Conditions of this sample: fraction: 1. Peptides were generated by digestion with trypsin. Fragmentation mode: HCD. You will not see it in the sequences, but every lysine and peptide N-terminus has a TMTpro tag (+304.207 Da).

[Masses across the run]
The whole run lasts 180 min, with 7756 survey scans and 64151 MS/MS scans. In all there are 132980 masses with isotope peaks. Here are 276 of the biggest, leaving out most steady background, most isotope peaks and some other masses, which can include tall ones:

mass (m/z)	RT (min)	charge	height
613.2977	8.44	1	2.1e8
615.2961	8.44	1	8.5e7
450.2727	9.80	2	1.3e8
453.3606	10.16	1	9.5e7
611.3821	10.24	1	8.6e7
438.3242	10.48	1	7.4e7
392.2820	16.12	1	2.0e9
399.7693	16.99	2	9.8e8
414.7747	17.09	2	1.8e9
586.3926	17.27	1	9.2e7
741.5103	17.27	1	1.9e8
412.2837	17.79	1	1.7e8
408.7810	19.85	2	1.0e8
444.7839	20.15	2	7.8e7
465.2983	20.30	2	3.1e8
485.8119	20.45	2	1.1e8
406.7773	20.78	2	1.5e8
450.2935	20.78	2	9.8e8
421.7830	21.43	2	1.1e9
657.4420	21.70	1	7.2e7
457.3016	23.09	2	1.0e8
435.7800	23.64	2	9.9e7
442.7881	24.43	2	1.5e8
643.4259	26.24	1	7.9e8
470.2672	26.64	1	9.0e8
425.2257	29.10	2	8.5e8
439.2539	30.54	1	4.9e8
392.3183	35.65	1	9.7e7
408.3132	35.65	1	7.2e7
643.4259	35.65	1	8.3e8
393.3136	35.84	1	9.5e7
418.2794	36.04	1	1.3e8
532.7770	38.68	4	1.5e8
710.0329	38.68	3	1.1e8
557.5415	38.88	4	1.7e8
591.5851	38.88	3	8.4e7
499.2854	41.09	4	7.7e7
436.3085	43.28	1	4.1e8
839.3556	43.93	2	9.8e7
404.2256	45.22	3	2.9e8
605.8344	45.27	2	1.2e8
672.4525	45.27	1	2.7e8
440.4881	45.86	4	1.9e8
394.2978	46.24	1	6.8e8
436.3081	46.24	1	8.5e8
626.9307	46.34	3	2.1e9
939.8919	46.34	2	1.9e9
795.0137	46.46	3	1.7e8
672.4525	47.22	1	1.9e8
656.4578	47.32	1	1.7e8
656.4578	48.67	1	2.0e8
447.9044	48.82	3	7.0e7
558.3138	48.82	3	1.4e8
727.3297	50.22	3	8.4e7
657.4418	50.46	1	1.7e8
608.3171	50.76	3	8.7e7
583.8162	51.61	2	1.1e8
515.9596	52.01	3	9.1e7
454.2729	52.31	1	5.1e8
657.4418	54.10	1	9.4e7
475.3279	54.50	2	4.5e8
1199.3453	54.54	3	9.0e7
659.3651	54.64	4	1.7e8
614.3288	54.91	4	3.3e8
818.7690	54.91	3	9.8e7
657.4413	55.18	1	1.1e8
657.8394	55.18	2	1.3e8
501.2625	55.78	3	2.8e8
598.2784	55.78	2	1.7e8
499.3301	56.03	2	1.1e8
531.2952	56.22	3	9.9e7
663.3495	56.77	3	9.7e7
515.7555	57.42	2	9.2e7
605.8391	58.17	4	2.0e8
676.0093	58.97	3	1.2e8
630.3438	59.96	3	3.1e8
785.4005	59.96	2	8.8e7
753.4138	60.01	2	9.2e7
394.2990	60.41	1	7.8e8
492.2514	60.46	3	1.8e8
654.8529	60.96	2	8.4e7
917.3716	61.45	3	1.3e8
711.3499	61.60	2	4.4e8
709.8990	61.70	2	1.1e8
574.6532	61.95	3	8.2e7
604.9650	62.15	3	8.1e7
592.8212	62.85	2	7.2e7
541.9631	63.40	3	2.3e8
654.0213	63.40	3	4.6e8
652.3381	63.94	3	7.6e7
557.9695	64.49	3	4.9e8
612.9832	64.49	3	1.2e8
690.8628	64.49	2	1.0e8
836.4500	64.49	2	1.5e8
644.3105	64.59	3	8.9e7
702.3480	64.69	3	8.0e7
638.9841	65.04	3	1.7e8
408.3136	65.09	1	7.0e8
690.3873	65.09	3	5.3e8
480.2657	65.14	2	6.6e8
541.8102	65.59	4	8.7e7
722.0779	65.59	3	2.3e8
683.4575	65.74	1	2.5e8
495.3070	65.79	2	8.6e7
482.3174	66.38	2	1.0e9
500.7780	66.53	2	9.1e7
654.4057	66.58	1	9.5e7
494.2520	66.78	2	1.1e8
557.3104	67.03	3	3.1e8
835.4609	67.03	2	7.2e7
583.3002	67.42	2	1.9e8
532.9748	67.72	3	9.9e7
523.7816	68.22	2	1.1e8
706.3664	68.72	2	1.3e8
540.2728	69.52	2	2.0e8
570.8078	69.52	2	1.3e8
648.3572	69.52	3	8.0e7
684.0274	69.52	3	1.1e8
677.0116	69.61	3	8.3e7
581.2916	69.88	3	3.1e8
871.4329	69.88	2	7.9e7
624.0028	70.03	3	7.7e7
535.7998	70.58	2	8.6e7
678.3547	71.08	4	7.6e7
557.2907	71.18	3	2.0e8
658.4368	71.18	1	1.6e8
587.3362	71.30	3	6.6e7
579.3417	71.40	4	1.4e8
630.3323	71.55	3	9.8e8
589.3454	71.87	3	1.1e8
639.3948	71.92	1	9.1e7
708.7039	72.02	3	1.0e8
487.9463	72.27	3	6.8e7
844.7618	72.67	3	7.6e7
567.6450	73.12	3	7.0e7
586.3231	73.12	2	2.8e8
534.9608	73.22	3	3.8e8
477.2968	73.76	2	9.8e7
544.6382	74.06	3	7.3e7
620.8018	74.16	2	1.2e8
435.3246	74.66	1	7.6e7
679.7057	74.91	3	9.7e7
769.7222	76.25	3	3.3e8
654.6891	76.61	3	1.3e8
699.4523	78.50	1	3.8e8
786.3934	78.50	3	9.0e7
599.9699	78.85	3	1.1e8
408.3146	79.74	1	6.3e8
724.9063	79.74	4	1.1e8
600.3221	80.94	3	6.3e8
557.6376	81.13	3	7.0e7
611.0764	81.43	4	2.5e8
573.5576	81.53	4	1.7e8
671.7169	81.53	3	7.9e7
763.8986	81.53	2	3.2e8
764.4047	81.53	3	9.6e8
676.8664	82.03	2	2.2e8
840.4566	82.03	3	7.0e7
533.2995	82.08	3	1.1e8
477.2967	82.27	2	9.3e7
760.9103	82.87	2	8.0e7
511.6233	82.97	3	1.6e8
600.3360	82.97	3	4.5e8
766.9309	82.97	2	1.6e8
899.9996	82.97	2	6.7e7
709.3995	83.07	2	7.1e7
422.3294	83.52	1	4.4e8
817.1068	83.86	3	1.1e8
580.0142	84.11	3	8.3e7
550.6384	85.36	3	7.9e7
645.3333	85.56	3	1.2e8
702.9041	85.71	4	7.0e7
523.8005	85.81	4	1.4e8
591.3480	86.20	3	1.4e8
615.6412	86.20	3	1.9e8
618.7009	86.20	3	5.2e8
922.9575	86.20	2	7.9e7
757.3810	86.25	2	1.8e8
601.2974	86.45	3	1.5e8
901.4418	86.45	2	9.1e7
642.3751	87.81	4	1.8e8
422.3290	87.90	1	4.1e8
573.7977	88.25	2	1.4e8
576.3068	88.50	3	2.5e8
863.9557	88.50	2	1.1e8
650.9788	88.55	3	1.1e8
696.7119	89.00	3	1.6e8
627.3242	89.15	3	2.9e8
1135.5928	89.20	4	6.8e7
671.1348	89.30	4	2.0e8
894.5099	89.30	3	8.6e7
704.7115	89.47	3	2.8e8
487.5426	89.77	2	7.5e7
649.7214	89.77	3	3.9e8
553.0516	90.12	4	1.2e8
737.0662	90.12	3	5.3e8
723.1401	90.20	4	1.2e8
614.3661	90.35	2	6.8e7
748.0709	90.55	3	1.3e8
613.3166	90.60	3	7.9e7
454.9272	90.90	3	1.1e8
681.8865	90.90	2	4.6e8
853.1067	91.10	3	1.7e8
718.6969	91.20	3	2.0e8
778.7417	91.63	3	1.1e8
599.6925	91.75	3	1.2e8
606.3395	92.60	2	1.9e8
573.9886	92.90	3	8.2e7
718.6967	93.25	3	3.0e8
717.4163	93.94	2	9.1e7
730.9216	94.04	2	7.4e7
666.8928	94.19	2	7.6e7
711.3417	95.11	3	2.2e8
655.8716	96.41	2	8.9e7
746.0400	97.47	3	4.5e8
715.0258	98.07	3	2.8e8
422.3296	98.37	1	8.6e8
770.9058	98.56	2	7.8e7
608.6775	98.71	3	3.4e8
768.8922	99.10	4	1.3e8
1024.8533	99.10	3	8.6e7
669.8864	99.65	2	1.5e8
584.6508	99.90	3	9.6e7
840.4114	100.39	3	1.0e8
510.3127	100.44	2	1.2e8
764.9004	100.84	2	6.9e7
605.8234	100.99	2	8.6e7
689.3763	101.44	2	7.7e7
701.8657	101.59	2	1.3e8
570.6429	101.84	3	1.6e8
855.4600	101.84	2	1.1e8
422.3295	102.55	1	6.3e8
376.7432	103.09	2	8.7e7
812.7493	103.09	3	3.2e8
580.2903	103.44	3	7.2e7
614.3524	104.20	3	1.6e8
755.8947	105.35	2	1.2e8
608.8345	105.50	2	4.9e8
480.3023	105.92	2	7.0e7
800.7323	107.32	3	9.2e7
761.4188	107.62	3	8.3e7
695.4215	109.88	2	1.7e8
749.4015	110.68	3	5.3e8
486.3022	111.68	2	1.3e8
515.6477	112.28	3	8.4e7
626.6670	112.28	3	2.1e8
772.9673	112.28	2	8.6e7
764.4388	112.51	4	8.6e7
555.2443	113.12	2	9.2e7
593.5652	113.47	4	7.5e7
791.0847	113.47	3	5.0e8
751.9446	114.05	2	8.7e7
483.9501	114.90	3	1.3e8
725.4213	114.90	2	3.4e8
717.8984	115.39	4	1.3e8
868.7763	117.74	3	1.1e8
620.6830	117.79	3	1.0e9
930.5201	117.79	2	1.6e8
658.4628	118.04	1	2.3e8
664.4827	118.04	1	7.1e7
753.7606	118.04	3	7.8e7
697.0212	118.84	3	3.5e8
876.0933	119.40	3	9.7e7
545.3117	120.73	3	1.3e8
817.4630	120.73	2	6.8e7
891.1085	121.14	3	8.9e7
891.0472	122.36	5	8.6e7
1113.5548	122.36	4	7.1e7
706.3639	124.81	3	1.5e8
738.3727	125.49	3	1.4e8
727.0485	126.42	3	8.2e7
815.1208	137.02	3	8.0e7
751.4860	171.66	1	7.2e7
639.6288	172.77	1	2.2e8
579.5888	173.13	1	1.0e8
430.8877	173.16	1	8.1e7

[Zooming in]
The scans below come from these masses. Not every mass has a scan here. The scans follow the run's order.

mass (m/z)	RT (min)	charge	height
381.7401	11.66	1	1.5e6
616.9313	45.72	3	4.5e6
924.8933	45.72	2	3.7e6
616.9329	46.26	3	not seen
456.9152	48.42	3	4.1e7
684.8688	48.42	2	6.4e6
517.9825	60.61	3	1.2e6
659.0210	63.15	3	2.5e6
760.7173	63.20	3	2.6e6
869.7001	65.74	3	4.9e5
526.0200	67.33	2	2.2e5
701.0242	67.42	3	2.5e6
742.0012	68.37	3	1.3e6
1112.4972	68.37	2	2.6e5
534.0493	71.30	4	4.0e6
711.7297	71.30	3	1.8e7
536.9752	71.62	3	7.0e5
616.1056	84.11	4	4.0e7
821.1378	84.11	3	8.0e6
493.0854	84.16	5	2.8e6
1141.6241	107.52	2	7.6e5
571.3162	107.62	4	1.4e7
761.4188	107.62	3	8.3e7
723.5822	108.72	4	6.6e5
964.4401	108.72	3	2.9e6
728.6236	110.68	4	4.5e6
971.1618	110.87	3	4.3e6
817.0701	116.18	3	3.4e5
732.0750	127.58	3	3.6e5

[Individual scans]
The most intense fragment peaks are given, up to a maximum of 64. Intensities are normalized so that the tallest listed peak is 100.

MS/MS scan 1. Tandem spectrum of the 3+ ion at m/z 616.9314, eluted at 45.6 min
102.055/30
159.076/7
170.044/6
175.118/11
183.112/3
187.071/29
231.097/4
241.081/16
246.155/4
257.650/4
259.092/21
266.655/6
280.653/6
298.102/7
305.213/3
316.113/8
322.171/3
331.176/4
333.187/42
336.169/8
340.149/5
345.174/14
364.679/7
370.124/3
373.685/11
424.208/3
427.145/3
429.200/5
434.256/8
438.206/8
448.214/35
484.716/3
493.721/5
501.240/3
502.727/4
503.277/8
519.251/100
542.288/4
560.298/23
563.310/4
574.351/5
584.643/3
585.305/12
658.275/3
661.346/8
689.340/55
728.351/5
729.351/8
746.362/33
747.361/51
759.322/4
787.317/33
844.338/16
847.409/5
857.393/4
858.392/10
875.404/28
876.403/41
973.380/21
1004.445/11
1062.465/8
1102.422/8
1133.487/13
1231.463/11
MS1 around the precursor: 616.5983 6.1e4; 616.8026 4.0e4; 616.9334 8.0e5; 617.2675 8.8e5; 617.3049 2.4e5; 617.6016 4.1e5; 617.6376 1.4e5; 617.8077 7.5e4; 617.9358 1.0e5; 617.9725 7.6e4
Best match: ES(ph)GEGEEEVADSAR (confidence 0.99)
Ions assigned: 102.06 (immonium E) | 159.08 (int SA) | 175.12 (y1) | 187.07 (int GE) | 231.10 (int EE-CO) | 241.08 (int EE-H2O) | 246.16 (y2) | 259.09 (int EE) | 298.10 (int EGE-H2O) | 305.21 (tag ion) | 316.11 (int EGE) | 333.19 (y3) | 434.26 (b1) | 448.21 (y4) | 501.24 (y5-H2O) | 503.28 (b2-H3PO4) | 519.25 (y5) | 560.30 (b3-H3PO4) | 658.28 (b3) | 689.34 (b4-H3PO4) | 729.35 (y7-H2O) | 746.36 (b5-H3PO4) | 747.36 (y7) | 759.32 (a4) | 787.32 (b4) | 844.34 (b5) | 858.39 (y8-H2O) | 875.40 (b6-H3PO4) | 876.40 (y8) | 973.38 (b6) | 1004.45 (b7-H3PO4) | 1062.47 (y10) | 1102.42 (b7) | 1133.49 (b8-H3PO4) | 1231.46 (b8)

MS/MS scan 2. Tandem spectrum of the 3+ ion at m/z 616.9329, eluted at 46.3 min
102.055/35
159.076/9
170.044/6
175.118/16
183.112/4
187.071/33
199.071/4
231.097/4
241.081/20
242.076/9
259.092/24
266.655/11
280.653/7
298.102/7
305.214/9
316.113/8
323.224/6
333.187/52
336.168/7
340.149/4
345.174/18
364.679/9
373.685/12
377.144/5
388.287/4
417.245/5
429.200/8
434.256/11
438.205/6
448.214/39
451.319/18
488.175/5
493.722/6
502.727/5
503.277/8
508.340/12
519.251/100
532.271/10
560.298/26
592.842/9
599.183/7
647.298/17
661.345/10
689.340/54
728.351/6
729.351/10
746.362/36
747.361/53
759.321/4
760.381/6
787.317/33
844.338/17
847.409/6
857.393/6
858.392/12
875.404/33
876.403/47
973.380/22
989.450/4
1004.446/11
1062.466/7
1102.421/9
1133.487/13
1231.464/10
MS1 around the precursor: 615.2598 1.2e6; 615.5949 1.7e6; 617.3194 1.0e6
The same precursor as scan 1. Recurring here: that scan's b8, y1, y3, y4, y5, y7, y8 and y10.
Best match: ES(ph)GEGEEEVADSAR (confidence 0.98)
Ions assigned: 102.06 (immonium E) | 159.08 (int SA) | 175.12 (y1) | 187.07 (int GE) | 231.10 (int EE-CO) | 241.08 (int EE-H2O) | 259.09 (int EE) | 298.10 (int EGE-H2O) | 305.21 (tag ion) | 316.11 (int EGE) | 333.19 (y3) | 434.26 (b1) | 448.21 (y4) | 503.28 (b2-H3PO4) | 519.25 (y5) | 560.30 (b3-H3PO4) | 689.34 (b4-H3PO4) | 729.35 (y7-H2O) | 746.36 (b5-H3PO4) | 747.36 (y7) | 759.32 (a4) | 787.32 (b4) | 844.34 (b5) | 858.39 (y8-H2O) | 875.40 (b6-H3PO4) | 876.40 (y8) | 973.38 (b6) | 1004.45 (b7-H3PO4) | 1062.47 (y10) | 1102.42 (b7) | 1133.49 (b8-H3PO4) | 1231.46 (b8)

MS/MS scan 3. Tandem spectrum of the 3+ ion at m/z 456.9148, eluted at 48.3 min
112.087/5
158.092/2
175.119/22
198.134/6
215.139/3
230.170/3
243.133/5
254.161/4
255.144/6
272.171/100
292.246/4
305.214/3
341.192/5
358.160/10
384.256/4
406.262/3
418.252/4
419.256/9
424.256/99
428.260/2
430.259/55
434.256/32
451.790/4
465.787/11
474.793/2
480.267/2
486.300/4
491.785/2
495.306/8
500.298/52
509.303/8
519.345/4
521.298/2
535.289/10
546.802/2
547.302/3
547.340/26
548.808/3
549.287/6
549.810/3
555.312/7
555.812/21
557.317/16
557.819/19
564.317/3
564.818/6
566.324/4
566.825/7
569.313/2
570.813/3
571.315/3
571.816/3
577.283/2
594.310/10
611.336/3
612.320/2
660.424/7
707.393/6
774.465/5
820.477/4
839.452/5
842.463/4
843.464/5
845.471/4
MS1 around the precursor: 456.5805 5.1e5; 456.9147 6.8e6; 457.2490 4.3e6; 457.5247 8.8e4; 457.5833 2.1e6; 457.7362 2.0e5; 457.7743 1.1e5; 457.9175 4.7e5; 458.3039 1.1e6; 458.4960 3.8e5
Best match: EILNRS(ph)PR (confidence 0.99)
Ions assigned: 112.09 (immonium R-NH3) | 158.09 (y1-NH3) | 175.12 (y1) | 254.16 (y2-H2O) | 255.14 (y2-NH3) | 272.17 (y2) | 305.21 (tag ion) | 341.19 (y3-H3PO4) | 406.26 (a1) | 419.26 (y7-H3PO4++) | 424.26 (precursor-H3PO4+++) | 434.26 (b1) | 465.79 (b5++) | 500.30 (b6-H3PO4++) | 519.35 (a2) | 547.34 (b2) | 549.29 (b6++) | 611.34 (y5-H3PO4) | 660.42 (b3) | 774.47 (b4)

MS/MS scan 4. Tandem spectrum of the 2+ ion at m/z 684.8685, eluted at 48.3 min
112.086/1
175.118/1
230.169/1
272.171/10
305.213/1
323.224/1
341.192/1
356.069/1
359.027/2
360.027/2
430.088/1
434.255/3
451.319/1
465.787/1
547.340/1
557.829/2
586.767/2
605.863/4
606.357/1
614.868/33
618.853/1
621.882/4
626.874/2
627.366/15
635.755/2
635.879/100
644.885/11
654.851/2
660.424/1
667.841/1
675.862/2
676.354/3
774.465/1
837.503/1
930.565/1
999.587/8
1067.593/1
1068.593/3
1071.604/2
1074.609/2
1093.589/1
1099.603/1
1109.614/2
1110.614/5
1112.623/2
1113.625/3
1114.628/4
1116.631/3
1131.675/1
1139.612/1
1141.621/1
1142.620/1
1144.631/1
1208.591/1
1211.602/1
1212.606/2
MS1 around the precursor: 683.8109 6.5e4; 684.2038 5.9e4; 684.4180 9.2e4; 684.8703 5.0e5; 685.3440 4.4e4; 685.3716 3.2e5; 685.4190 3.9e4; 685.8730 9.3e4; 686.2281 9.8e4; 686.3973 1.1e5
The same neutral mass as scan 3, in a different charge state and at about the same time. Recurring here: that scan's b1, b2, b3, b4, b5++, y1 and y2.
Best match: EILNRS(ph)PR (confidence 0.90)
Ions assigned: 112.09 (immonium R-NH3) | 175.12 (y1) | 272.17 (y2) | 305.21 (tag ion) | 341.19 (y3-H3PO4) | 434.26 (b1) | 465.79 (b5++) | 547.34 (b2) | 635.88 (precursor-H3PO4++) | 660.42 (b3) | 675.86 (precursor-H2O++) | 676.35 (precursor-NH3++) | 774.47 (b4) | 837.50 (y7-H3PO4) | 930.57 (b5) | 999.59 (b6-H3PO4)

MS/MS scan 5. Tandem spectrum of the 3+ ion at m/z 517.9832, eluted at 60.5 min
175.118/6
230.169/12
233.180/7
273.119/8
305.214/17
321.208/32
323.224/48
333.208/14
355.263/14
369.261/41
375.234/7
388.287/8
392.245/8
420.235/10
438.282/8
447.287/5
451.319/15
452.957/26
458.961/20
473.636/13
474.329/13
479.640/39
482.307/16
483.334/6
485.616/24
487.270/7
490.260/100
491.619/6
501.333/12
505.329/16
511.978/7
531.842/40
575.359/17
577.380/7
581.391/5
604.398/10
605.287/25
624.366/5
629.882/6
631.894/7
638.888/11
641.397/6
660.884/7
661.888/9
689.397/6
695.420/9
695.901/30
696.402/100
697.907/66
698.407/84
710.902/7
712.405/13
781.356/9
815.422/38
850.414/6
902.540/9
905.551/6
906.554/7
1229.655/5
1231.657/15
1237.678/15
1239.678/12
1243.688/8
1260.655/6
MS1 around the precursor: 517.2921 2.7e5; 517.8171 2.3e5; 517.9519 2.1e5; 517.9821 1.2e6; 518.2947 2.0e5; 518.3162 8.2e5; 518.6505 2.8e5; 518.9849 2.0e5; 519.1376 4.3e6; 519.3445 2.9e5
Best match: KPIDSLRD (confidence 0.98)
Ions assigned: 273.12 (y2-NH3) | 305.21 (tag ion) | 369.26 (b1++) | 474.33 (b3++) | 490.26 (y4) | 511.98 (precursor-H2O+++) | 531.84 (b4++) | 575.36 (b5++) | 605.29 (y5) | 631.89 (b6++) | 815.42 (y7)

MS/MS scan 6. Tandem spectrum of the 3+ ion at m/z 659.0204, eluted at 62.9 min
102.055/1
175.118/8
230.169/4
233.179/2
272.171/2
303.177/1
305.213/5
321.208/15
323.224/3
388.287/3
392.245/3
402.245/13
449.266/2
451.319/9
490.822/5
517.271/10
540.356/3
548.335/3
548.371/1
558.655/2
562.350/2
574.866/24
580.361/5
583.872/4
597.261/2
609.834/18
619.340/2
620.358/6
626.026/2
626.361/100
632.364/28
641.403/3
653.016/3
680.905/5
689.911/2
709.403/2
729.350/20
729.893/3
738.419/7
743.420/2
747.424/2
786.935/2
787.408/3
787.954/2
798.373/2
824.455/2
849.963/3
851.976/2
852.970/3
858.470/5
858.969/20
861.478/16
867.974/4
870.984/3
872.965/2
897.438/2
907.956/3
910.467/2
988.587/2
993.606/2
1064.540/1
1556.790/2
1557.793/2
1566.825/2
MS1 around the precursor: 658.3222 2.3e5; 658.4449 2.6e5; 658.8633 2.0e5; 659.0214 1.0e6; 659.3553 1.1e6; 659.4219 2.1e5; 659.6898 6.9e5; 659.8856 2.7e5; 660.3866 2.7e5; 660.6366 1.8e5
Best match: SGVKVS(ph)PDDVQR (confidence 0.99)
Ions assigned: 175.12 (y1) | 303.18 (y2) | 305.21 (tag ion) | 392.25 (b1) | 402.25 (y3) | 449.27 (b2) | 490.82 (b4++) | 517.27 (y4) | 540.36 (b5++) | 548.34 (b3) | 574.87 (b6-H3PO4++) | 626.36 (precursor-H3PO4+++) | 653.02 (precursor-H2O+++) | 680.91 (b8-H3PO4++) | 729.35 (y6) | 729.89 (b8++) | 738.42 (b9-H3PO4++) | 743.42 (y11-H3PO4++) | 787.41 (b9++) | 787.95 (b10-H3PO4++) | 798.37 (y7-H3PO4) | 851.98 (b11-H3PO4++) | 897.44 (y8-H3PO4) | 1556.79 (b9-NH3) | 1557.79 (b9-NH3 isotope)

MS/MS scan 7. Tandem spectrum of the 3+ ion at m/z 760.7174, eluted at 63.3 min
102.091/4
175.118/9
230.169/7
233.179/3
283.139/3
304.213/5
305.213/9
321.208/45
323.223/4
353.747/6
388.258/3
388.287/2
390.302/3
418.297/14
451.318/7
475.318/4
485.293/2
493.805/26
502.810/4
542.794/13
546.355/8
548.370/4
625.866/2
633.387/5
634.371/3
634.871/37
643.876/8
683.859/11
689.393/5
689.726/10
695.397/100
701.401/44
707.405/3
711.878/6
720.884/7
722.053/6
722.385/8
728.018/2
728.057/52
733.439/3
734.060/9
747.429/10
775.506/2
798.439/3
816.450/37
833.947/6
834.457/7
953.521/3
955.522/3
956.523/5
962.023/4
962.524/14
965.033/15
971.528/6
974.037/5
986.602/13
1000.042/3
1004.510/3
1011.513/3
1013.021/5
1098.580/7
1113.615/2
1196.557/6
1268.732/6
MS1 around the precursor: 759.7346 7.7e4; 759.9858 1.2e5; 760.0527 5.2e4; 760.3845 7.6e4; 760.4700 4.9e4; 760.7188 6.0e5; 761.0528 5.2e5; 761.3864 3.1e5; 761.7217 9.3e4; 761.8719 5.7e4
Best match: LGASNS(ph)PGQPNS(ph)VKR (confidence 0.99)
Ions assigned: 175.12 (y1) | 283.14 (int PGQ) | 304.21 (y2++) | 305.21 (tag ion) | 353.75 (y3++) | 388.26 (y4-H3PO4++) | 390.30 (a1) | 418.30 (b1) | 475.32 (b2) | 493.81 (y6-H3PO4++) | 542.79 (y6++) | 546.36 (b3) | 633.39 (b4) | 634.87 (y9-H3PO4++) | 683.86 (y9++) | 728.06 (precursor-H3PO4+++) | 747.43 (b5) | 775.51 (y4-H3PO4) | 816.45 (b6-H3PO4) | 986.60 (y6-H3PO4) | 1098.58 (b9-H3PO4) | 1196.56 (b9) | 1268.73 (y9-H3PO4)

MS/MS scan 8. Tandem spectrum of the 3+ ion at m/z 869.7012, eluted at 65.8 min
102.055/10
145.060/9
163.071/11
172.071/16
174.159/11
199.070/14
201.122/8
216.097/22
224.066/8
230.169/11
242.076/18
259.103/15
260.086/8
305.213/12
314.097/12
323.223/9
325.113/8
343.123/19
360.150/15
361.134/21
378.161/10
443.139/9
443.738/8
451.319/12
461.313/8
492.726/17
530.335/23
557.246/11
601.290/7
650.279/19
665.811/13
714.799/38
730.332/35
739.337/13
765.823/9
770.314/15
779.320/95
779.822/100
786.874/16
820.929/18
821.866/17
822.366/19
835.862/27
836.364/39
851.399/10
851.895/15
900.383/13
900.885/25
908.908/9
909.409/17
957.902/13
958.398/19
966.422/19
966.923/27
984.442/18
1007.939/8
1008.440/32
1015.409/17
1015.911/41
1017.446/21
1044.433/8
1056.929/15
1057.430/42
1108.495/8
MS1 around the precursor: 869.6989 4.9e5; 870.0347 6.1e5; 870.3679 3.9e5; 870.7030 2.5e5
Best match: RS(ph)GPSDEGEEEIEDDTVTNGS (confidence 0.50); RSGPS(ph)DEGEEEIEDDTVTNGS (confidence 0.45)
Ions assigned for the leading candidate: 102.06 (immonium E) | 145.06 (y2-H2O) | 163.07 (y2) | 172.07 (int NG) | 201.12 (int TV) | 216.10 (int TN) | 259.10 (y3-H2O) | 260.09 (y3-NH3) | 305.21 (tag ion) | 360.15 (y4-H2O) | 361.13 (y4-NH3) | 378.16 (y4) | 443.74 (b6-H3PO4++) | 461.31 (b1) | 492.73 (b6++) | 530.34 (b2-H3PO4) | 557.25 (b7++) | 601.29 (b9-H3PO4++) | 650.28 (b9++) | 665.81 (b10-H3PO4++) | 714.80 (b10++) | 730.33 (b11-H3PO4++) | 770.31 (b11-H2O++) | 779.32 (b11++) | 779.82 (b11++ isotope) | 786.87 (b12-H3PO4++) | 835.86 (b12++) | 836.36 (b12++ isotope) | 851.40 (b5-H2O) | 900.38 (b13++) | 900.89 (b13++ isotope) | 908.91 (b14-H3PO4++) | 909.41 (b14-H3PO4++ isotope) | 957.90 (b14++) | 958.40 (b14++ isotope) | 984.44 (b6) | 1015.41 (b15++) | 1056.93 (b16-H2O++) | 1057.43 (b16-NH3++)

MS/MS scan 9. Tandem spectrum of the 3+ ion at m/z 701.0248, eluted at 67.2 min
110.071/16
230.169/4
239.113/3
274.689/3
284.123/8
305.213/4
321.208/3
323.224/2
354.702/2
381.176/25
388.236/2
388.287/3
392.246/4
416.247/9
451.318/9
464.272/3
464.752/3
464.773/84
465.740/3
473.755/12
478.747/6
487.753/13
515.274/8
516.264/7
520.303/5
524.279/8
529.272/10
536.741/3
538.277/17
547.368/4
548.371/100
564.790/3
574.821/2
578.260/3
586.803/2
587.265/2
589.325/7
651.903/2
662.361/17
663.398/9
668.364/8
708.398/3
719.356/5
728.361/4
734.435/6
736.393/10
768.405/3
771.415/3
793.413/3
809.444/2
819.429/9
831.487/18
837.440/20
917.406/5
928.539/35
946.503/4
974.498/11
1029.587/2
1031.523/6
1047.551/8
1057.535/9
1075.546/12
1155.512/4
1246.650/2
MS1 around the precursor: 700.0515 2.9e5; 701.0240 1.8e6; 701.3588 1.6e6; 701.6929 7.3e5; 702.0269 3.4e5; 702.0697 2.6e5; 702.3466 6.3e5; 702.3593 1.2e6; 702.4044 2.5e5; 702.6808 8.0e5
Best match: SQS(ph)FTHTPPADPK (confidence 0.95)
Ions assigned: 110.07 (immonium H) | 239.11 (int TH) | 274.69 (y2++) | 284.12 (int PAD) | 305.21 (tag ion) | 381.18 (int PPAD) | 392.25 (b1) | 416.25 (y5++) | 451.32 (y1) | 464.77 (y6++) | 487.75 (b6-H3PO4++) | 520.30 (b2) | 536.74 (b6++) | 538.28 (b7-H3PO4++) | 548.37 (y2) | 574.82 (y8-H2O++) | 578.26 (b7-H2O++) | 586.80 (b8-H3PO4++) | 587.27 (b7++) | 589.33 (b3-H3PO4) | 663.40 (y3) | 668.36 (precursor-H3PO4+++) | 728.36 (b11-H3PO4++) | 734.44 (y4) | 736.39 (b4-H3PO4) | 831.49 (y5) | 837.44 (b5-H3PO4) | 917.41 (b5-H2O) | 928.54 (y6) | 974.50 (b6-H3PO4) | 1029.59 (y7) | 1075.55 (b7-H3PO4) | 1155.51 (b7-H2O)

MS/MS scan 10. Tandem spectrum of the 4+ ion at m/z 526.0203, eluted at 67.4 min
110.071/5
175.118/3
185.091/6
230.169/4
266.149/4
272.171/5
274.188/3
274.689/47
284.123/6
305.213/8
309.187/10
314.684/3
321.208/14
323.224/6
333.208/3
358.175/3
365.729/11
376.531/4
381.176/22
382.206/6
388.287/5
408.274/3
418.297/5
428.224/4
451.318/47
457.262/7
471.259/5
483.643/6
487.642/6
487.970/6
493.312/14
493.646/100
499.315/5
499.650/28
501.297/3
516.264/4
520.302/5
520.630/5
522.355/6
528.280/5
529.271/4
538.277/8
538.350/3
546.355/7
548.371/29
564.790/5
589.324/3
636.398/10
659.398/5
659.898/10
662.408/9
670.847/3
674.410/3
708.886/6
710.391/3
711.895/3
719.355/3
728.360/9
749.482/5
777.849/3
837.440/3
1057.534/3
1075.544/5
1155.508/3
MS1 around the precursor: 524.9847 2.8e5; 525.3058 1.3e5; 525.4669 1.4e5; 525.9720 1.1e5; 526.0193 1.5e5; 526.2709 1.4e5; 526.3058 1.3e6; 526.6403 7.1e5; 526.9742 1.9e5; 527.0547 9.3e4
Best match: SQSFTHT(ph)PPADPK (confidence 0.35); SQS(ph)FTHTPPADPK (confidence 0.25); SQSFT(ph)HTPPADPK (confidence 0.15)
Ions assigned for the leading candidate: 110.07 (immonium H) | 266.15 (int PPA) | 274.69 (y2++) | 284.12 (int PAD) | 305.21 (tag ion) | 381.18 (int PPAD) | 451.32 (y1) | 520.30 (b2) | 538.28 (b7-H3PO4++) | 548.37 (y2) | 589.32 (b3-H2O) | 670.85 (b10-H3PO4++) | 728.36 (b11-H3PO4++) | 837.44 (b5-H2O) | 1075.54 (b7-H3PO4) | 1155.51 (b7-H2O)

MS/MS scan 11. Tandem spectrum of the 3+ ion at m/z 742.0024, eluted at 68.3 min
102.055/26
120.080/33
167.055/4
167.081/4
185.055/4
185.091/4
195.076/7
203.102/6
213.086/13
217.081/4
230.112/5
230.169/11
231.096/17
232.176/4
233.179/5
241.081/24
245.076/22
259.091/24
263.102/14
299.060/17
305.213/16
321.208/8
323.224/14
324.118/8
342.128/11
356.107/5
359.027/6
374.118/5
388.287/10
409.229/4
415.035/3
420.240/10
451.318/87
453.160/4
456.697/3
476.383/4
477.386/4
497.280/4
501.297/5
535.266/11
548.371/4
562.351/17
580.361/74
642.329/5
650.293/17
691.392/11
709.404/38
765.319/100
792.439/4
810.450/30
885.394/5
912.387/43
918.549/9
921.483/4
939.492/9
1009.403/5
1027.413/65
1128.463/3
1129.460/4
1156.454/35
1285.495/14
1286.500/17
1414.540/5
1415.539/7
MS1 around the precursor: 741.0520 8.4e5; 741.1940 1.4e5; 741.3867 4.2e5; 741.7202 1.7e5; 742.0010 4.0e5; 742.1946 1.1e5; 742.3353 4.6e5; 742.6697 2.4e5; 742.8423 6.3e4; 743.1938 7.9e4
Best match: DDDDFDEEETEEK (confidence 0.99)
Ions assigned: 102.06 (immonium E) | 120.08 (immonium F) | 203.10 (int ET-CO) | 213.09 (int ET-H2O) | 217.08 (int DE-CO) | 231.10 (int ET) | 241.08 (int EE-H2O) | 245.08 (int DE) | 259.09 (int EE) | 263.10 (int DF) | 305.21 (tag ion) | 356.11 (int DEE-H2O) | 374.12 (int DEE) | 420.24 (b1) | 451.32 (y1) | 535.27 (b2) | 562.35 (y2-H2O) | 580.36 (y2) | 650.29 (b3) | 691.39 (y3-H2O) | 709.40 (y3) | 765.32 (b4) | 792.44 (y4-H2O) | 810.45 (y4) | 912.39 (b5) | 921.48 (y5-H2O) | 939.49 (y5) | 1009.40 (b6-H2O) | 1027.41 (b6) | 1128.46 (a7) | 1129.46 (a7 isotope) | 1156.45 (b7) | 1285.50 (b8) | 1286.50 (b8 isotope) | 1414.54 (b9) | 1415.54 (b9 isotope)

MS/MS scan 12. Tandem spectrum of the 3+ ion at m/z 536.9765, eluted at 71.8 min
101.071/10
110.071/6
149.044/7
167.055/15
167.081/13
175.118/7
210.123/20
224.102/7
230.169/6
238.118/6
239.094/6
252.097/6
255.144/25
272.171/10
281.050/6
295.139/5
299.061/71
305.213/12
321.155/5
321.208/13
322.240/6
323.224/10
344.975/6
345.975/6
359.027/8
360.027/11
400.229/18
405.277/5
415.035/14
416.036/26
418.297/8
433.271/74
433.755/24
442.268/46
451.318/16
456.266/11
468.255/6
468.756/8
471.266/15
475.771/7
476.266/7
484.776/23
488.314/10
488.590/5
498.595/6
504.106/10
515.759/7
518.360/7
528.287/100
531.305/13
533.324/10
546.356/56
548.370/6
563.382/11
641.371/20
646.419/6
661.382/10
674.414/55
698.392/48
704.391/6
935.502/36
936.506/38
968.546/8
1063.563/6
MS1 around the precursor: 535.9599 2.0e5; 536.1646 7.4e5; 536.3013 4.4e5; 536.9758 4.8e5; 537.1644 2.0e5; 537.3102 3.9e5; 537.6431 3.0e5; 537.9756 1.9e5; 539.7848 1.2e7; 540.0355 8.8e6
Best match: QLQKT(ph)FR (confidence 0.45); LQQT(ph)KFR (confidence 0.40)
Ions assigned for the leading candidate: 101.07 (immonium Q) | 175.12 (y1) | 305.21 (tag ion) | 405.28 (a1) | 433.27 (b1) | 468.26 (y4++) | 518.36 (a2) | 531.31 (precursor-NH3+++) | 546.36 (b2) | 646.42 (a3) | 674.41 (b3) | 935.50 (y4) | 936.51 (y4 isotope) | 1063.56 (y5)

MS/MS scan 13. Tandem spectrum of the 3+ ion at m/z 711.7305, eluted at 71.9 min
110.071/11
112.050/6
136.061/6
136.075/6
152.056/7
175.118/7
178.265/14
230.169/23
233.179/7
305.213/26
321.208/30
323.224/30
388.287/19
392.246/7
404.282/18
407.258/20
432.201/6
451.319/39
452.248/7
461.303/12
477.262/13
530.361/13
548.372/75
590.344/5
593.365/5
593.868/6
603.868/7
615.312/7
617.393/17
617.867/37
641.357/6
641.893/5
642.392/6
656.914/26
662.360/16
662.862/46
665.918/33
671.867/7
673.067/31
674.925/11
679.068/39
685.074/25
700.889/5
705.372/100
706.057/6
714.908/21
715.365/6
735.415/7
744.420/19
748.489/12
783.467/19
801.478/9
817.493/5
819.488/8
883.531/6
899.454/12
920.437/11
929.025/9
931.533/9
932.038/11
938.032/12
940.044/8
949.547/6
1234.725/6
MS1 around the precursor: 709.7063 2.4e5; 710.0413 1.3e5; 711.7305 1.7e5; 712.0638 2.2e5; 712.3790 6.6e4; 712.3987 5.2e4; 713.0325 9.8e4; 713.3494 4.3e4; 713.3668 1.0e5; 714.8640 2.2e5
Best match: GDIDPKPSS(ph)PK (confidence 0.98)
Ions assigned: 305.21 (tag ion) | 451.32 (y1) | 477.26 (b2) | 530.36 (y2-H2O) | 548.37 (y2) | 590.34 (b3) | 617.39 (y3-H3PO4) | 617.87 (b6++) | 665.92 (y7-H3PO4++) | 679.07 (precursor-H3PO4+++) | 705.37 (b4) | 706.06 (precursor-NH3+++) | 714.91 (y7++) | 715.37 (y3) | 744.42 (b9-H3PO4++) | 801.48 (y5-H3PO4) | 899.45 (y5) | 1234.73 (b6)

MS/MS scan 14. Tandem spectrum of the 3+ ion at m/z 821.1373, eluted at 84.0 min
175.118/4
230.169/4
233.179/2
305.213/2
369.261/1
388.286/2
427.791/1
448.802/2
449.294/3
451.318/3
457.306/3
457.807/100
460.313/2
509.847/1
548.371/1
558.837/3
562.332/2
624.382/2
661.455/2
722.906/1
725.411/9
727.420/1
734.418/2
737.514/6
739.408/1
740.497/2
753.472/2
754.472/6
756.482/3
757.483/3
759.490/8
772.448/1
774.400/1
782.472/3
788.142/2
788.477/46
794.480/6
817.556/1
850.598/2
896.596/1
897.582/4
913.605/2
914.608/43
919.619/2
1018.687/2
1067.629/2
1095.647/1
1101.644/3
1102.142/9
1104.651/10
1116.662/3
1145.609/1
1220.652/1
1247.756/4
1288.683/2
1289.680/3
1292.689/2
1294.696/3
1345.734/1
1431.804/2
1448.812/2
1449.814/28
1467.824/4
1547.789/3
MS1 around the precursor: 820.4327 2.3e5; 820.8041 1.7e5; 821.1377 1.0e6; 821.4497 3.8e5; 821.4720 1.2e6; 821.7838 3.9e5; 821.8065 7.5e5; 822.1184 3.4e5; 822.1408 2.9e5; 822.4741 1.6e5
Best match: KLS(ph)VGGDSDPPLKR (confidence 0.99)
Ions assigned: 175.12 (y1) | 305.21 (tag ion) | 369.26 (b1++) | 449.29 (y5-NH3++) | 457.81 (y5++) | 460.31 (b3-H3PO4++) | 509.85 (b4-H3PO4++) | 558.84 (b4++) | 624.38 (b7-H3PO4++) | 722.91 (y11++) | 725.41 (b9-H3PO4++) | 737.51 (b1) | 740.50 (int PPLK) | 774.40 (b9++) | 788.48 (precursor-H3PO4+++) | 817.56 (y4) | 850.60 (b2) | 897.58 (y5-NH3) | 914.61 (y5) | 919.62 (b3-H3PO4) | 1018.69 (b4-H3PO4) | 1116.66 (b4) | 1247.76 (b7-H3PO4) | 1345.73 (b7) | 1449.81 (b9-H3PO4) | 1547.79 (b9)

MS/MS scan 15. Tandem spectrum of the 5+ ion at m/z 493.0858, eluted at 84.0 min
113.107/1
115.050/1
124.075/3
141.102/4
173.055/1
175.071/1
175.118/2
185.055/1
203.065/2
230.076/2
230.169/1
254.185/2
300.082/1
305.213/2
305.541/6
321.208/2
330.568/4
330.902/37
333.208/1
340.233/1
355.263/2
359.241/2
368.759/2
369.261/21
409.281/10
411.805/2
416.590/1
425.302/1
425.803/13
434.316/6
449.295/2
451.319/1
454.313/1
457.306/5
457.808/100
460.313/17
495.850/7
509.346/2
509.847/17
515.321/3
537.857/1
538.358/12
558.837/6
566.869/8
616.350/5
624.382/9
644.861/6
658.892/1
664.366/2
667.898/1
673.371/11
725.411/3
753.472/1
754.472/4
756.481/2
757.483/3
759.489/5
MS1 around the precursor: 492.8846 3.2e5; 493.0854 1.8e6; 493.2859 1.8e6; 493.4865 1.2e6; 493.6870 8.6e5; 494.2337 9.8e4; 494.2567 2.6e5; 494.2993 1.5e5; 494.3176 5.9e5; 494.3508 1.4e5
Same neutral mass as scan 14, at another charge and at about the same time. The peaks in common include scan 14's b1++, b4++, y1 and y5++.
Best match: KLS(ph)VGGDSDPPLKR (confidence 0.98)
Ions assigned: 115.05 (int GG) | 173.06 (int GD) | 175.07 (int DS-CO) | 175.12 (y1) | 185.06 (int DS-H2O) | 203.07 (int DS) | 230.08 (int GGD) | 305.21 (tag ion) | 305.54 (y5+++) | 369.26 (b1++) | 409.28 (y4++) | 425.80 (b2++) | 449.30 (y5-NH3++) | 457.81 (y5++) | 460.31 (b3-H3PO4++) | 509.85 (b4-H3PO4++) | 515.32 (y6++) | 538.36 (b5-H3PO4++) | 558.84 (b4++) | 566.87 (b6-H3PO4++) | 616.35 (y8++) | 624.38 (b7-H3PO4++) | 644.86 (y9++) | 664.37 (b7-H2O++) | 667.90 (b8-H3PO4++) | 673.37 (b7++) | 725.41 (b9-H3PO4++)

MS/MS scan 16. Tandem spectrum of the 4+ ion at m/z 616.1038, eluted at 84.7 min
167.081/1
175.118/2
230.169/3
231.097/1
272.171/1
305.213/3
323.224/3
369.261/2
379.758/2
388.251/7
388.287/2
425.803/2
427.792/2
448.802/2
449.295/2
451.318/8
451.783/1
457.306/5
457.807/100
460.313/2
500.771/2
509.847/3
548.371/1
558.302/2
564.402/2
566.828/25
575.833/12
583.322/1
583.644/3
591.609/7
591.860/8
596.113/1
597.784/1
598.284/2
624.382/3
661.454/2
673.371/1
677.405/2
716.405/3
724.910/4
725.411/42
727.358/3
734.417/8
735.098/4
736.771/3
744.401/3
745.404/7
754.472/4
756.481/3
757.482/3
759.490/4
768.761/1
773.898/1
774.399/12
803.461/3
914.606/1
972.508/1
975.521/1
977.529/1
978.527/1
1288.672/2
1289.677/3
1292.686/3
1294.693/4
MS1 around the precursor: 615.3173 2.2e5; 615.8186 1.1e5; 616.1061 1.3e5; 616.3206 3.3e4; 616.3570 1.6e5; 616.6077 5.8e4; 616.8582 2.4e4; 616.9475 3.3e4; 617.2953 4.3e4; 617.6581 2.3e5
The same neutral mass as scan 14, in a different charge state. Shared peaks include that scan's b1++, b9++, y1, y5 and y5++.
Best match: KLS(ph)VGGDSDPPLKR (confidence 0.98)
Ions assigned: 175.12 (y1) | 305.21 (tag ion) | 369.26 (b1++) | 425.80 (b2++) | 449.30 (y5-NH3++) | 457.81 (y5++) | 460.31 (b3-H3PO4++) | 509.85 (b4-H3PO4++) | 591.61 (precursor-H3PO4++++) | 591.86 (precursor-H3PO4++++ isotope) | 624.38 (b7-H3PO4++) | 673.37 (b7++) | 725.41 (b9-H3PO4++) | 774.40 (b9++) | 914.61 (y5)

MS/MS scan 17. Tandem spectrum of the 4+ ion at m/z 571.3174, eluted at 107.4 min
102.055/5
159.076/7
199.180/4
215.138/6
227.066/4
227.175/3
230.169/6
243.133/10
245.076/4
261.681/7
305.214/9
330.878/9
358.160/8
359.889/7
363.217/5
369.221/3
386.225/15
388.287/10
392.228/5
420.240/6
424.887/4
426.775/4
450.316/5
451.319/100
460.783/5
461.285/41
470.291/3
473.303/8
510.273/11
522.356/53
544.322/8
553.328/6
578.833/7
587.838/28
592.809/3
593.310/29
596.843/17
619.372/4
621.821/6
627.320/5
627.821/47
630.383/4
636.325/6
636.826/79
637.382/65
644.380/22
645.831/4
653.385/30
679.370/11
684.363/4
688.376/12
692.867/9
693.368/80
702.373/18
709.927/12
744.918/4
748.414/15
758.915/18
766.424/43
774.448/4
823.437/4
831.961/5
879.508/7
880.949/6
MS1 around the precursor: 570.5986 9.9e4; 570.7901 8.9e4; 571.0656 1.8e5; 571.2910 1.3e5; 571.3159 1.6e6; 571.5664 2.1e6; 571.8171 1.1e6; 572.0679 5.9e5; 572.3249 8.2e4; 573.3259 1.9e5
Best match: DKS(ph)PSSLLEDAK (confidence 0.98)
Ions assigned: 102.06 (immonium E) | 199.18 (int LL-CO) | 215.14 (int LE-CO) | 227.07 (int ED-H2O) | 227.18 (int LL) | 243.13 (int LE) | 245.08 (int ED) | 261.68 (y2++) | 305.21 (tag ion) | 358.16 (int LED) | 420.24 (b1) | 426.78 (b2++) | 451.32 (y1) | 461.29 (b3-H3PO4++) | 510.27 (b3++) | 522.36 (y2) | 553.33 (b5-H3PO4++) | 593.31 (b5-H2O++) | 596.84 (b6-H3PO4++) | 619.37 (y3-H2O) | 636.83 (b6-H2O++) | 637.38 (y3) | 645.83 (b6++) | 653.39 (b7-H3PO4++) | 693.37 (b7-H2O++) | 702.37 (b7++) | 709.93 (b8-H3PO4++) | 748.41 (y4-H2O) | 758.92 (b8++) | 766.42 (y4) | 774.45 (b9-H3PO4++) | 823.44 (b9++) | 831.96 (b10-H3PO4++) | 879.51 (y5) | 880.95 (b10++)

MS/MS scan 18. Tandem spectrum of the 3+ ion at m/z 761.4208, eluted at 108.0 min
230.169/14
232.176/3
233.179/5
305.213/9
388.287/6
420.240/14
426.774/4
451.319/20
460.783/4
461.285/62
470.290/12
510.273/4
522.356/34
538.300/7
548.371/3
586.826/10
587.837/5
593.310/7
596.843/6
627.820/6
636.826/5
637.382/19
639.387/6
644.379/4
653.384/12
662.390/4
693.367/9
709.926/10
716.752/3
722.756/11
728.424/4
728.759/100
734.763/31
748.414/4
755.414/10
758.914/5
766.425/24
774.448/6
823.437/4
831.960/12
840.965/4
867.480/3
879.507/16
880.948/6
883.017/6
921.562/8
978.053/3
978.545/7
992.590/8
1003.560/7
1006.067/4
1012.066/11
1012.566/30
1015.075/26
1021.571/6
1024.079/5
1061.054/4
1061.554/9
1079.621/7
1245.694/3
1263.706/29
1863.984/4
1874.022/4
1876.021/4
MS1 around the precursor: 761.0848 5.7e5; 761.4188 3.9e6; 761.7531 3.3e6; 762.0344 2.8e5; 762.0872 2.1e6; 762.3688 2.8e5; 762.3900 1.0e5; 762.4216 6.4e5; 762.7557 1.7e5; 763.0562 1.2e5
The same neutral mass as scan 17, at another charge. Recurring here: scan 17's b8++, b9++, b10++, y1, y2, y3, y4 and y5.
Best match: DKS(ph)PSSLLEDAK (confidence 0.99)
Ions assigned: 305.21 (tag ion) | 420.24 (b1) | 426.77 (b2++) | 451.32 (y1) | 461.29 (b3-H3PO4++) | 510.27 (b3++) | 522.36 (y2) | 593.31 (b5-H2O++) | 596.84 (b6-H3PO4++) | 636.83 (b6-H2O++) | 637.38 (y3) | 653.38 (b7-H3PO4++) | 693.37 (b7-H2O++) | 709.93 (b8-H3PO4++) | 728.76 (precursor-H3PO4+++) | 748.41 (y4-H2O) | 755.41 (precursor-H2O+++) | 758.91 (b8++) | 766.43 (y4) | 774.45 (b9-H3PO4++) | 823.44 (b9++) | 831.96 (b10-H3PO4++) | 867.48 (b11-H3PO4++) | 879.51 (y5) | 880.95 (b10++) | 883.02 (y11-H3PO4++) | 921.56 (b3-H3PO4) | 992.59 (y6) | 1079.62 (y7) | 1245.69 (y9-H2O) | 1263.71 (y9)

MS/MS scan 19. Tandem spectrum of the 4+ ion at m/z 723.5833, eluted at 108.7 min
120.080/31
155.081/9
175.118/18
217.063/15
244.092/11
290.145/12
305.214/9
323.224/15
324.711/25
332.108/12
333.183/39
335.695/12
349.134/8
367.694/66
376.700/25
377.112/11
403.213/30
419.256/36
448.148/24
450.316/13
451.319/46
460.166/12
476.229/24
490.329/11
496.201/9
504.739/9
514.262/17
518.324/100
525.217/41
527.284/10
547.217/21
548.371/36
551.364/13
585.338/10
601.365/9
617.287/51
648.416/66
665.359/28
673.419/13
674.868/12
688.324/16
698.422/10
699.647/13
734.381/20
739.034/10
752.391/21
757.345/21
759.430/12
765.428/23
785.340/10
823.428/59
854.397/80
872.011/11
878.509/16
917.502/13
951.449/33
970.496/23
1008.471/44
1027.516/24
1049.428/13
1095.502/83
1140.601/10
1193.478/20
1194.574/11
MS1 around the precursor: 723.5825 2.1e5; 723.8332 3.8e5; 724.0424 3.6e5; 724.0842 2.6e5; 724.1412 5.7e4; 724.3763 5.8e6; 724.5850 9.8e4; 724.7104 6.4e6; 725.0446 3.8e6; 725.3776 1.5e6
Best match: NVM(ox)SAFGLTDDQVSGPPS(ph)APTEDR (confidence 0.99)
Ions assigned: 120.08 (immonium F) | 155.08 (int GP) | 175.12 (y1) | 244.09 (int DQ) | 290.15 (y2) | 305.21 (tag ion) | 332.11 (int TDD) | 419.26 (b1) | 460.17 (int TDDQ) | 476.23 (y9-H3PO4++) | 490.33 (a2) | 504.74 (y10-H3PO4++) | 518.32 (b2) | 525.22 (y9++) | 601.37 (b3-CH4SO) | 617.29 (y5) | 665.36 (b3) | 688.32 (y6) | 734.38 (b4-H2O) | 752.39 (b4) | 757.35 (y7-H3PO4) | 759.43 (b5-CH4SO) | 823.43 (b5) | 854.40 (y8-H3PO4) | 951.45 (y9-H3PO4) | 970.50 (b6) | 1008.47 (y10-H3PO4) | 1027.52 (b7) | 1049.43 (y9) | 1095.50 (y11-H3PO4) | 1140.60 (b8) | 1193.48 (y11) | 1194.57 (y12-H3PO4)

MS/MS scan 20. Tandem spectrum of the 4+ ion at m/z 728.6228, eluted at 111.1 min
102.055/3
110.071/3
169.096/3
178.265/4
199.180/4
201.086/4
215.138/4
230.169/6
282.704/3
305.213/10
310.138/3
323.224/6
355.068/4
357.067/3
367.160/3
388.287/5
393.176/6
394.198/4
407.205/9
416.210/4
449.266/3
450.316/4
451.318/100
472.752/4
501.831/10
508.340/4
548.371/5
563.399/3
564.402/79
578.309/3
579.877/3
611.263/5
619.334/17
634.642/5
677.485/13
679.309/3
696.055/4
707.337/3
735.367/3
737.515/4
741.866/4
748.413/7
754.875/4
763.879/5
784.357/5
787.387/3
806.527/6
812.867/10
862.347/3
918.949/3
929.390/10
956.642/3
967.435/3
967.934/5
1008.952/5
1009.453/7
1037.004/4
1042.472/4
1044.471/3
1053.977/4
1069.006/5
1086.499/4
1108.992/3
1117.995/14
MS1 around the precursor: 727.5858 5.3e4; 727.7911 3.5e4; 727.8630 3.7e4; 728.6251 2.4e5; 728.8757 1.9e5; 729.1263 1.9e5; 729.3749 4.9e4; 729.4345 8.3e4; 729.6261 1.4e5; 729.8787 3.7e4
Best match: GSTS(ph)PDLLM(ox)HQGPPDTAEIIK (confidence 0.85); GST(ph)SPDLLM(ox)HQGPPDTAEIIK (confidence 0.15)
Ions assigned for the leading candidate: 102.06 (immonium E) | 110.07 (immonium H) | 201.09 (int AE) | 282.70 (y2++) | 305.21 (tag ion) | 310.14 (int PPD) | 367.16 (int GPPD) | 449.27 (b2) | 451.32 (y1) | 564.40 (y2) | 611.26 (int PPDTAE) | 619.33 (b4-H3PO4) | 677.49 (y3) | 735.37 (b11-H3PO4++) | 763.88 (b12-H3PO4++) | 784.36 (b11++) | 806.53 (y4) | 812.87 (b12++) | 929.39 (b6) | 967.44 (b15++) | 967.93 (b15++ isotope) | 1008.95 (b16-H2O++) | 1009.45 (b16-NH3++) | 1042.47 (b7) | 1044.47 (b17-H2O++) | 1069.01 (b18-H3PO4++) | 1108.99 (b18-H2O++) | 1118.00 (b18++)

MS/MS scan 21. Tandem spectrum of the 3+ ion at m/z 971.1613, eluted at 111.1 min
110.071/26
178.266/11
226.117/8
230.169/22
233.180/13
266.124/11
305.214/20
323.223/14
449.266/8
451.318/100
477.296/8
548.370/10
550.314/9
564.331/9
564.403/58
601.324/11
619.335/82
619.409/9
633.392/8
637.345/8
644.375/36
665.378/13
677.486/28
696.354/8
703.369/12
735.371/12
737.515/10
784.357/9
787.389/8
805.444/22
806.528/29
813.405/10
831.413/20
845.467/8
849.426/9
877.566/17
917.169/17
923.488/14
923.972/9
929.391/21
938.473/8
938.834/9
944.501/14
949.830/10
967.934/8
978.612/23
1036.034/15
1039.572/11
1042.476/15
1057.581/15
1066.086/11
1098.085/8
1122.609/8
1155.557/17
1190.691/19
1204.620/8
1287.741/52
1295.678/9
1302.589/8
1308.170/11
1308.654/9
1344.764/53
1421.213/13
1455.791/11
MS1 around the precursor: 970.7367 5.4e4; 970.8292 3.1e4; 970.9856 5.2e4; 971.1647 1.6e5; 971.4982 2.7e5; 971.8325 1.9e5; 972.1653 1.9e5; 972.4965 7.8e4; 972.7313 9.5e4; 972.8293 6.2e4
Same neutral mass as scan 20, in a different charge state and at about the same time. The peaks in common include scan 20's b2, b6, b7, b11++, y1, y2, y3 and y4.
Best match: GSTS(ph)PDLLM(ox)HQGPPDTAEIIK (confidence 0.98)
Ions assigned: 110.07 (immonium H) | 266.12 (int HQ) | 305.21 (tag ion) | 449.27 (b2) | 451.32 (y1) | 550.31 (b3) | 564.40 (y2) | 619.34 (b4-H3PO4) | 644.38 (y9++) | 677.49 (y3) | 735.37 (b11-H3PO4++) | 784.36 (b11++) | 805.44 (y12++) | 806.53 (y4) | 831.41 (b6-H3PO4) | 877.57 (y5) | 929.39 (b6) | 944.50 (b7-H3PO4) | 949.83 (precursor-CH4SO+++) | 978.61 (y6) | 1042.48 (b7) | 1057.58 (b8-H3PO4) | 1066.09 (y17-CH4SO++) | 1098.09 (y17++) | 1155.56 (b8) | 1190.69 (y8) | 1204.62 (b9-H3PO4) | 1287.74 (y9) | 1302.59 (b9) | 1344.76 (y10) | 1455.79 (y11-NH3)

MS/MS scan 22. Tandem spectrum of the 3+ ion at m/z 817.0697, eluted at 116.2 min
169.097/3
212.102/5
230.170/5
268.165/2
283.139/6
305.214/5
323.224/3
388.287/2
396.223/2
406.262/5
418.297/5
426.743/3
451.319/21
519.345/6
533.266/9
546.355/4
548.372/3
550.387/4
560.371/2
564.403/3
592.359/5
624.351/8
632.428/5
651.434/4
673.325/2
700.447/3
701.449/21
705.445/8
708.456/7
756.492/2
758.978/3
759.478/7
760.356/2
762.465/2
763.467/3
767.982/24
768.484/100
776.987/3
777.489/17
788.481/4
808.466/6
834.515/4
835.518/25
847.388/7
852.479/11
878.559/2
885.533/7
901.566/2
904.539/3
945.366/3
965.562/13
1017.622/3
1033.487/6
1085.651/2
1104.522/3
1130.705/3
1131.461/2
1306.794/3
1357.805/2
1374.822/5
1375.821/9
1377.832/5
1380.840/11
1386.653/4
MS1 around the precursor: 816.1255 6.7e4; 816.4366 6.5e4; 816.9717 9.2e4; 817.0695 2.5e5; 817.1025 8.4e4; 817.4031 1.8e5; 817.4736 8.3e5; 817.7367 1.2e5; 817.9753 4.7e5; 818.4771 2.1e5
Best match: ISSLM(ox)LPNAASVSSAS(ph)PSSSR (confidence 0.90); ISSLM(ox)LPNAASVSS(ph)ASPSSSR (confidence 0.05)
Ions assigned for the leading candidate: 305.21 (tag ion) | 418.30 (b1) | 533.27 (y5) | 592.36 (b3) | 673.33 (y7-H3PO4) | 705.45 (b4) | 760.36 (y8-H3PO4) | 788.48 (b5-CH4SO) | 847.39 (y9-H3PO4) | 852.48 (b5) | 901.57 (b6-CH4SO) | 945.37 (y9) | 965.56 (b6) | 1033.49 (y11-H3PO4) | 1104.52 (y12-H3PO4) | 1131.46 (y11) | 1386.65 (y15-H3PO4)

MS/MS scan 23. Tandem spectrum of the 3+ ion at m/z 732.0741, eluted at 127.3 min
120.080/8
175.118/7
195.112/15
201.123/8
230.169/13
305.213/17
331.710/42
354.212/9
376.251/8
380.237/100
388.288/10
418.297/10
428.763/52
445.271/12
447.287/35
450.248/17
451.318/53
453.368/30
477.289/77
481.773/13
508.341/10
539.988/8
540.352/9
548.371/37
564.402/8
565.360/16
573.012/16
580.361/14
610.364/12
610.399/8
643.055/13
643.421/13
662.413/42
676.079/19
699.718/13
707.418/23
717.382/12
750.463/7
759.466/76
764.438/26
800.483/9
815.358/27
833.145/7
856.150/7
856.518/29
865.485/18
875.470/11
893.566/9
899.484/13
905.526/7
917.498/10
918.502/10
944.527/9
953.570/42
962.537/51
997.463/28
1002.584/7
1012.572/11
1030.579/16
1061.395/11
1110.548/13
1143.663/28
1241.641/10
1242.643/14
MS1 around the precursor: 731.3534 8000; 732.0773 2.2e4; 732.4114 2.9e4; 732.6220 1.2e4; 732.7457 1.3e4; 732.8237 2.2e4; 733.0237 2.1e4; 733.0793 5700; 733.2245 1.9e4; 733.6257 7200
Best match: ASGT(ph)GGLSLLPPPPGGK (confidence 0.50); AS(ph)GTGGLSLLPPPPGGK (confidence 0.45)
Ions assigned for the leading candidate: 195.11 (int PP) | 201.12 (int LS) | 305.21 (tag ion) | 331.71 (y4++) | 376.25 (b1) | 380.24 (y5++) | 428.76 (y6++) | 445.27 (b2-H2O) | 451.32 (y1) | 477.29 (y7++) | 508.34 (y2) | 565.36 (y3) | 662.41 (y4) | 717.38 (b6-H3PO4) | 759.47 (y5) | 815.36 (b6) | 856.52 (y6) | 917.50 (b8-H3PO4) | 918.50 (b8-H3PO4 isotope) | 953.57 (y7) | 997.46 (b8-H2O) | 1030.58 (b9-H3PO4) | 1110.55 (b9-H2O) | 1143.66 (b10-H3PO4) | 1241.64 (b10) | 1242.64 (b10 isotope)

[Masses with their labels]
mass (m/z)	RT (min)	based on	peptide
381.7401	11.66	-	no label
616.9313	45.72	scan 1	ES(ph)GEGEEEVADSAR
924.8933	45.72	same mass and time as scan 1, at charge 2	ES(ph)GEGEEEVADSAR
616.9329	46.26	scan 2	ES(ph)GEGEEEVADSAR
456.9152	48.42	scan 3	EILNRS(ph)PR
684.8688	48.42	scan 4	EILNRS(ph)PR
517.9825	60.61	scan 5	KPIDSLRD
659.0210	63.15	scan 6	SGVKVS(ph)PDDVQR
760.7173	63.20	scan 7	LGASNS(ph)PGQPNS(ph)VKR
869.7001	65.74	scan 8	RS(ph)GPSDEGEEEIEDDTVTNGS (site uncertain)
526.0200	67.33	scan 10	SQSFTHT(ph)PPADPK (only a guess)
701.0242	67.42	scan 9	SQS(ph)FTHTPPADPK
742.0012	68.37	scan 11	DDDDFDEEETEEK
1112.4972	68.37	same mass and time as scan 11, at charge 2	DDDDFDEEETEEK
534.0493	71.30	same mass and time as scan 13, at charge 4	GDIDPKPSS(ph)PK
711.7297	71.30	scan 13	GDIDPKPSS(ph)PK
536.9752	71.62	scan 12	QLQKT(ph)FR (only a guess)
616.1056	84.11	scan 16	KLS(ph)VGGDSDPPLKR
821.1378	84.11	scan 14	KLS(ph)VGGDSDPPLKR
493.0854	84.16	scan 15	KLS(ph)VGGDSDPPLKR
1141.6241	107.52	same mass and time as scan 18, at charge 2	DKS(ph)PSSLLEDAK
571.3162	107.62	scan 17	DKS(ph)PSSLLEDAK
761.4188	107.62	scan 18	DKS(ph)PSSLLEDAK
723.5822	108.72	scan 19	NVM(ox)SAFGLTDDQVSGPPS(ph)APTEDR
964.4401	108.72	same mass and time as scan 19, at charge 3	NVM(ox)SAFGLTDDQVSGPPS(ph)APTEDR
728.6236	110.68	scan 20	GSTS(ph)PDLLM(ox)HQGPPDTAEIIK (site uncertain)
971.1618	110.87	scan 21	GSTS(ph)PDLLM(ox)HQGPPDTAEIIK
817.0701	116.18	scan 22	ISSLM(ox)LPNAASVSSAS(ph)PSSSR (site uncertain)
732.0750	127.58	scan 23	ASGT(ph)GGLSLLPPPPGGK (site uncertain)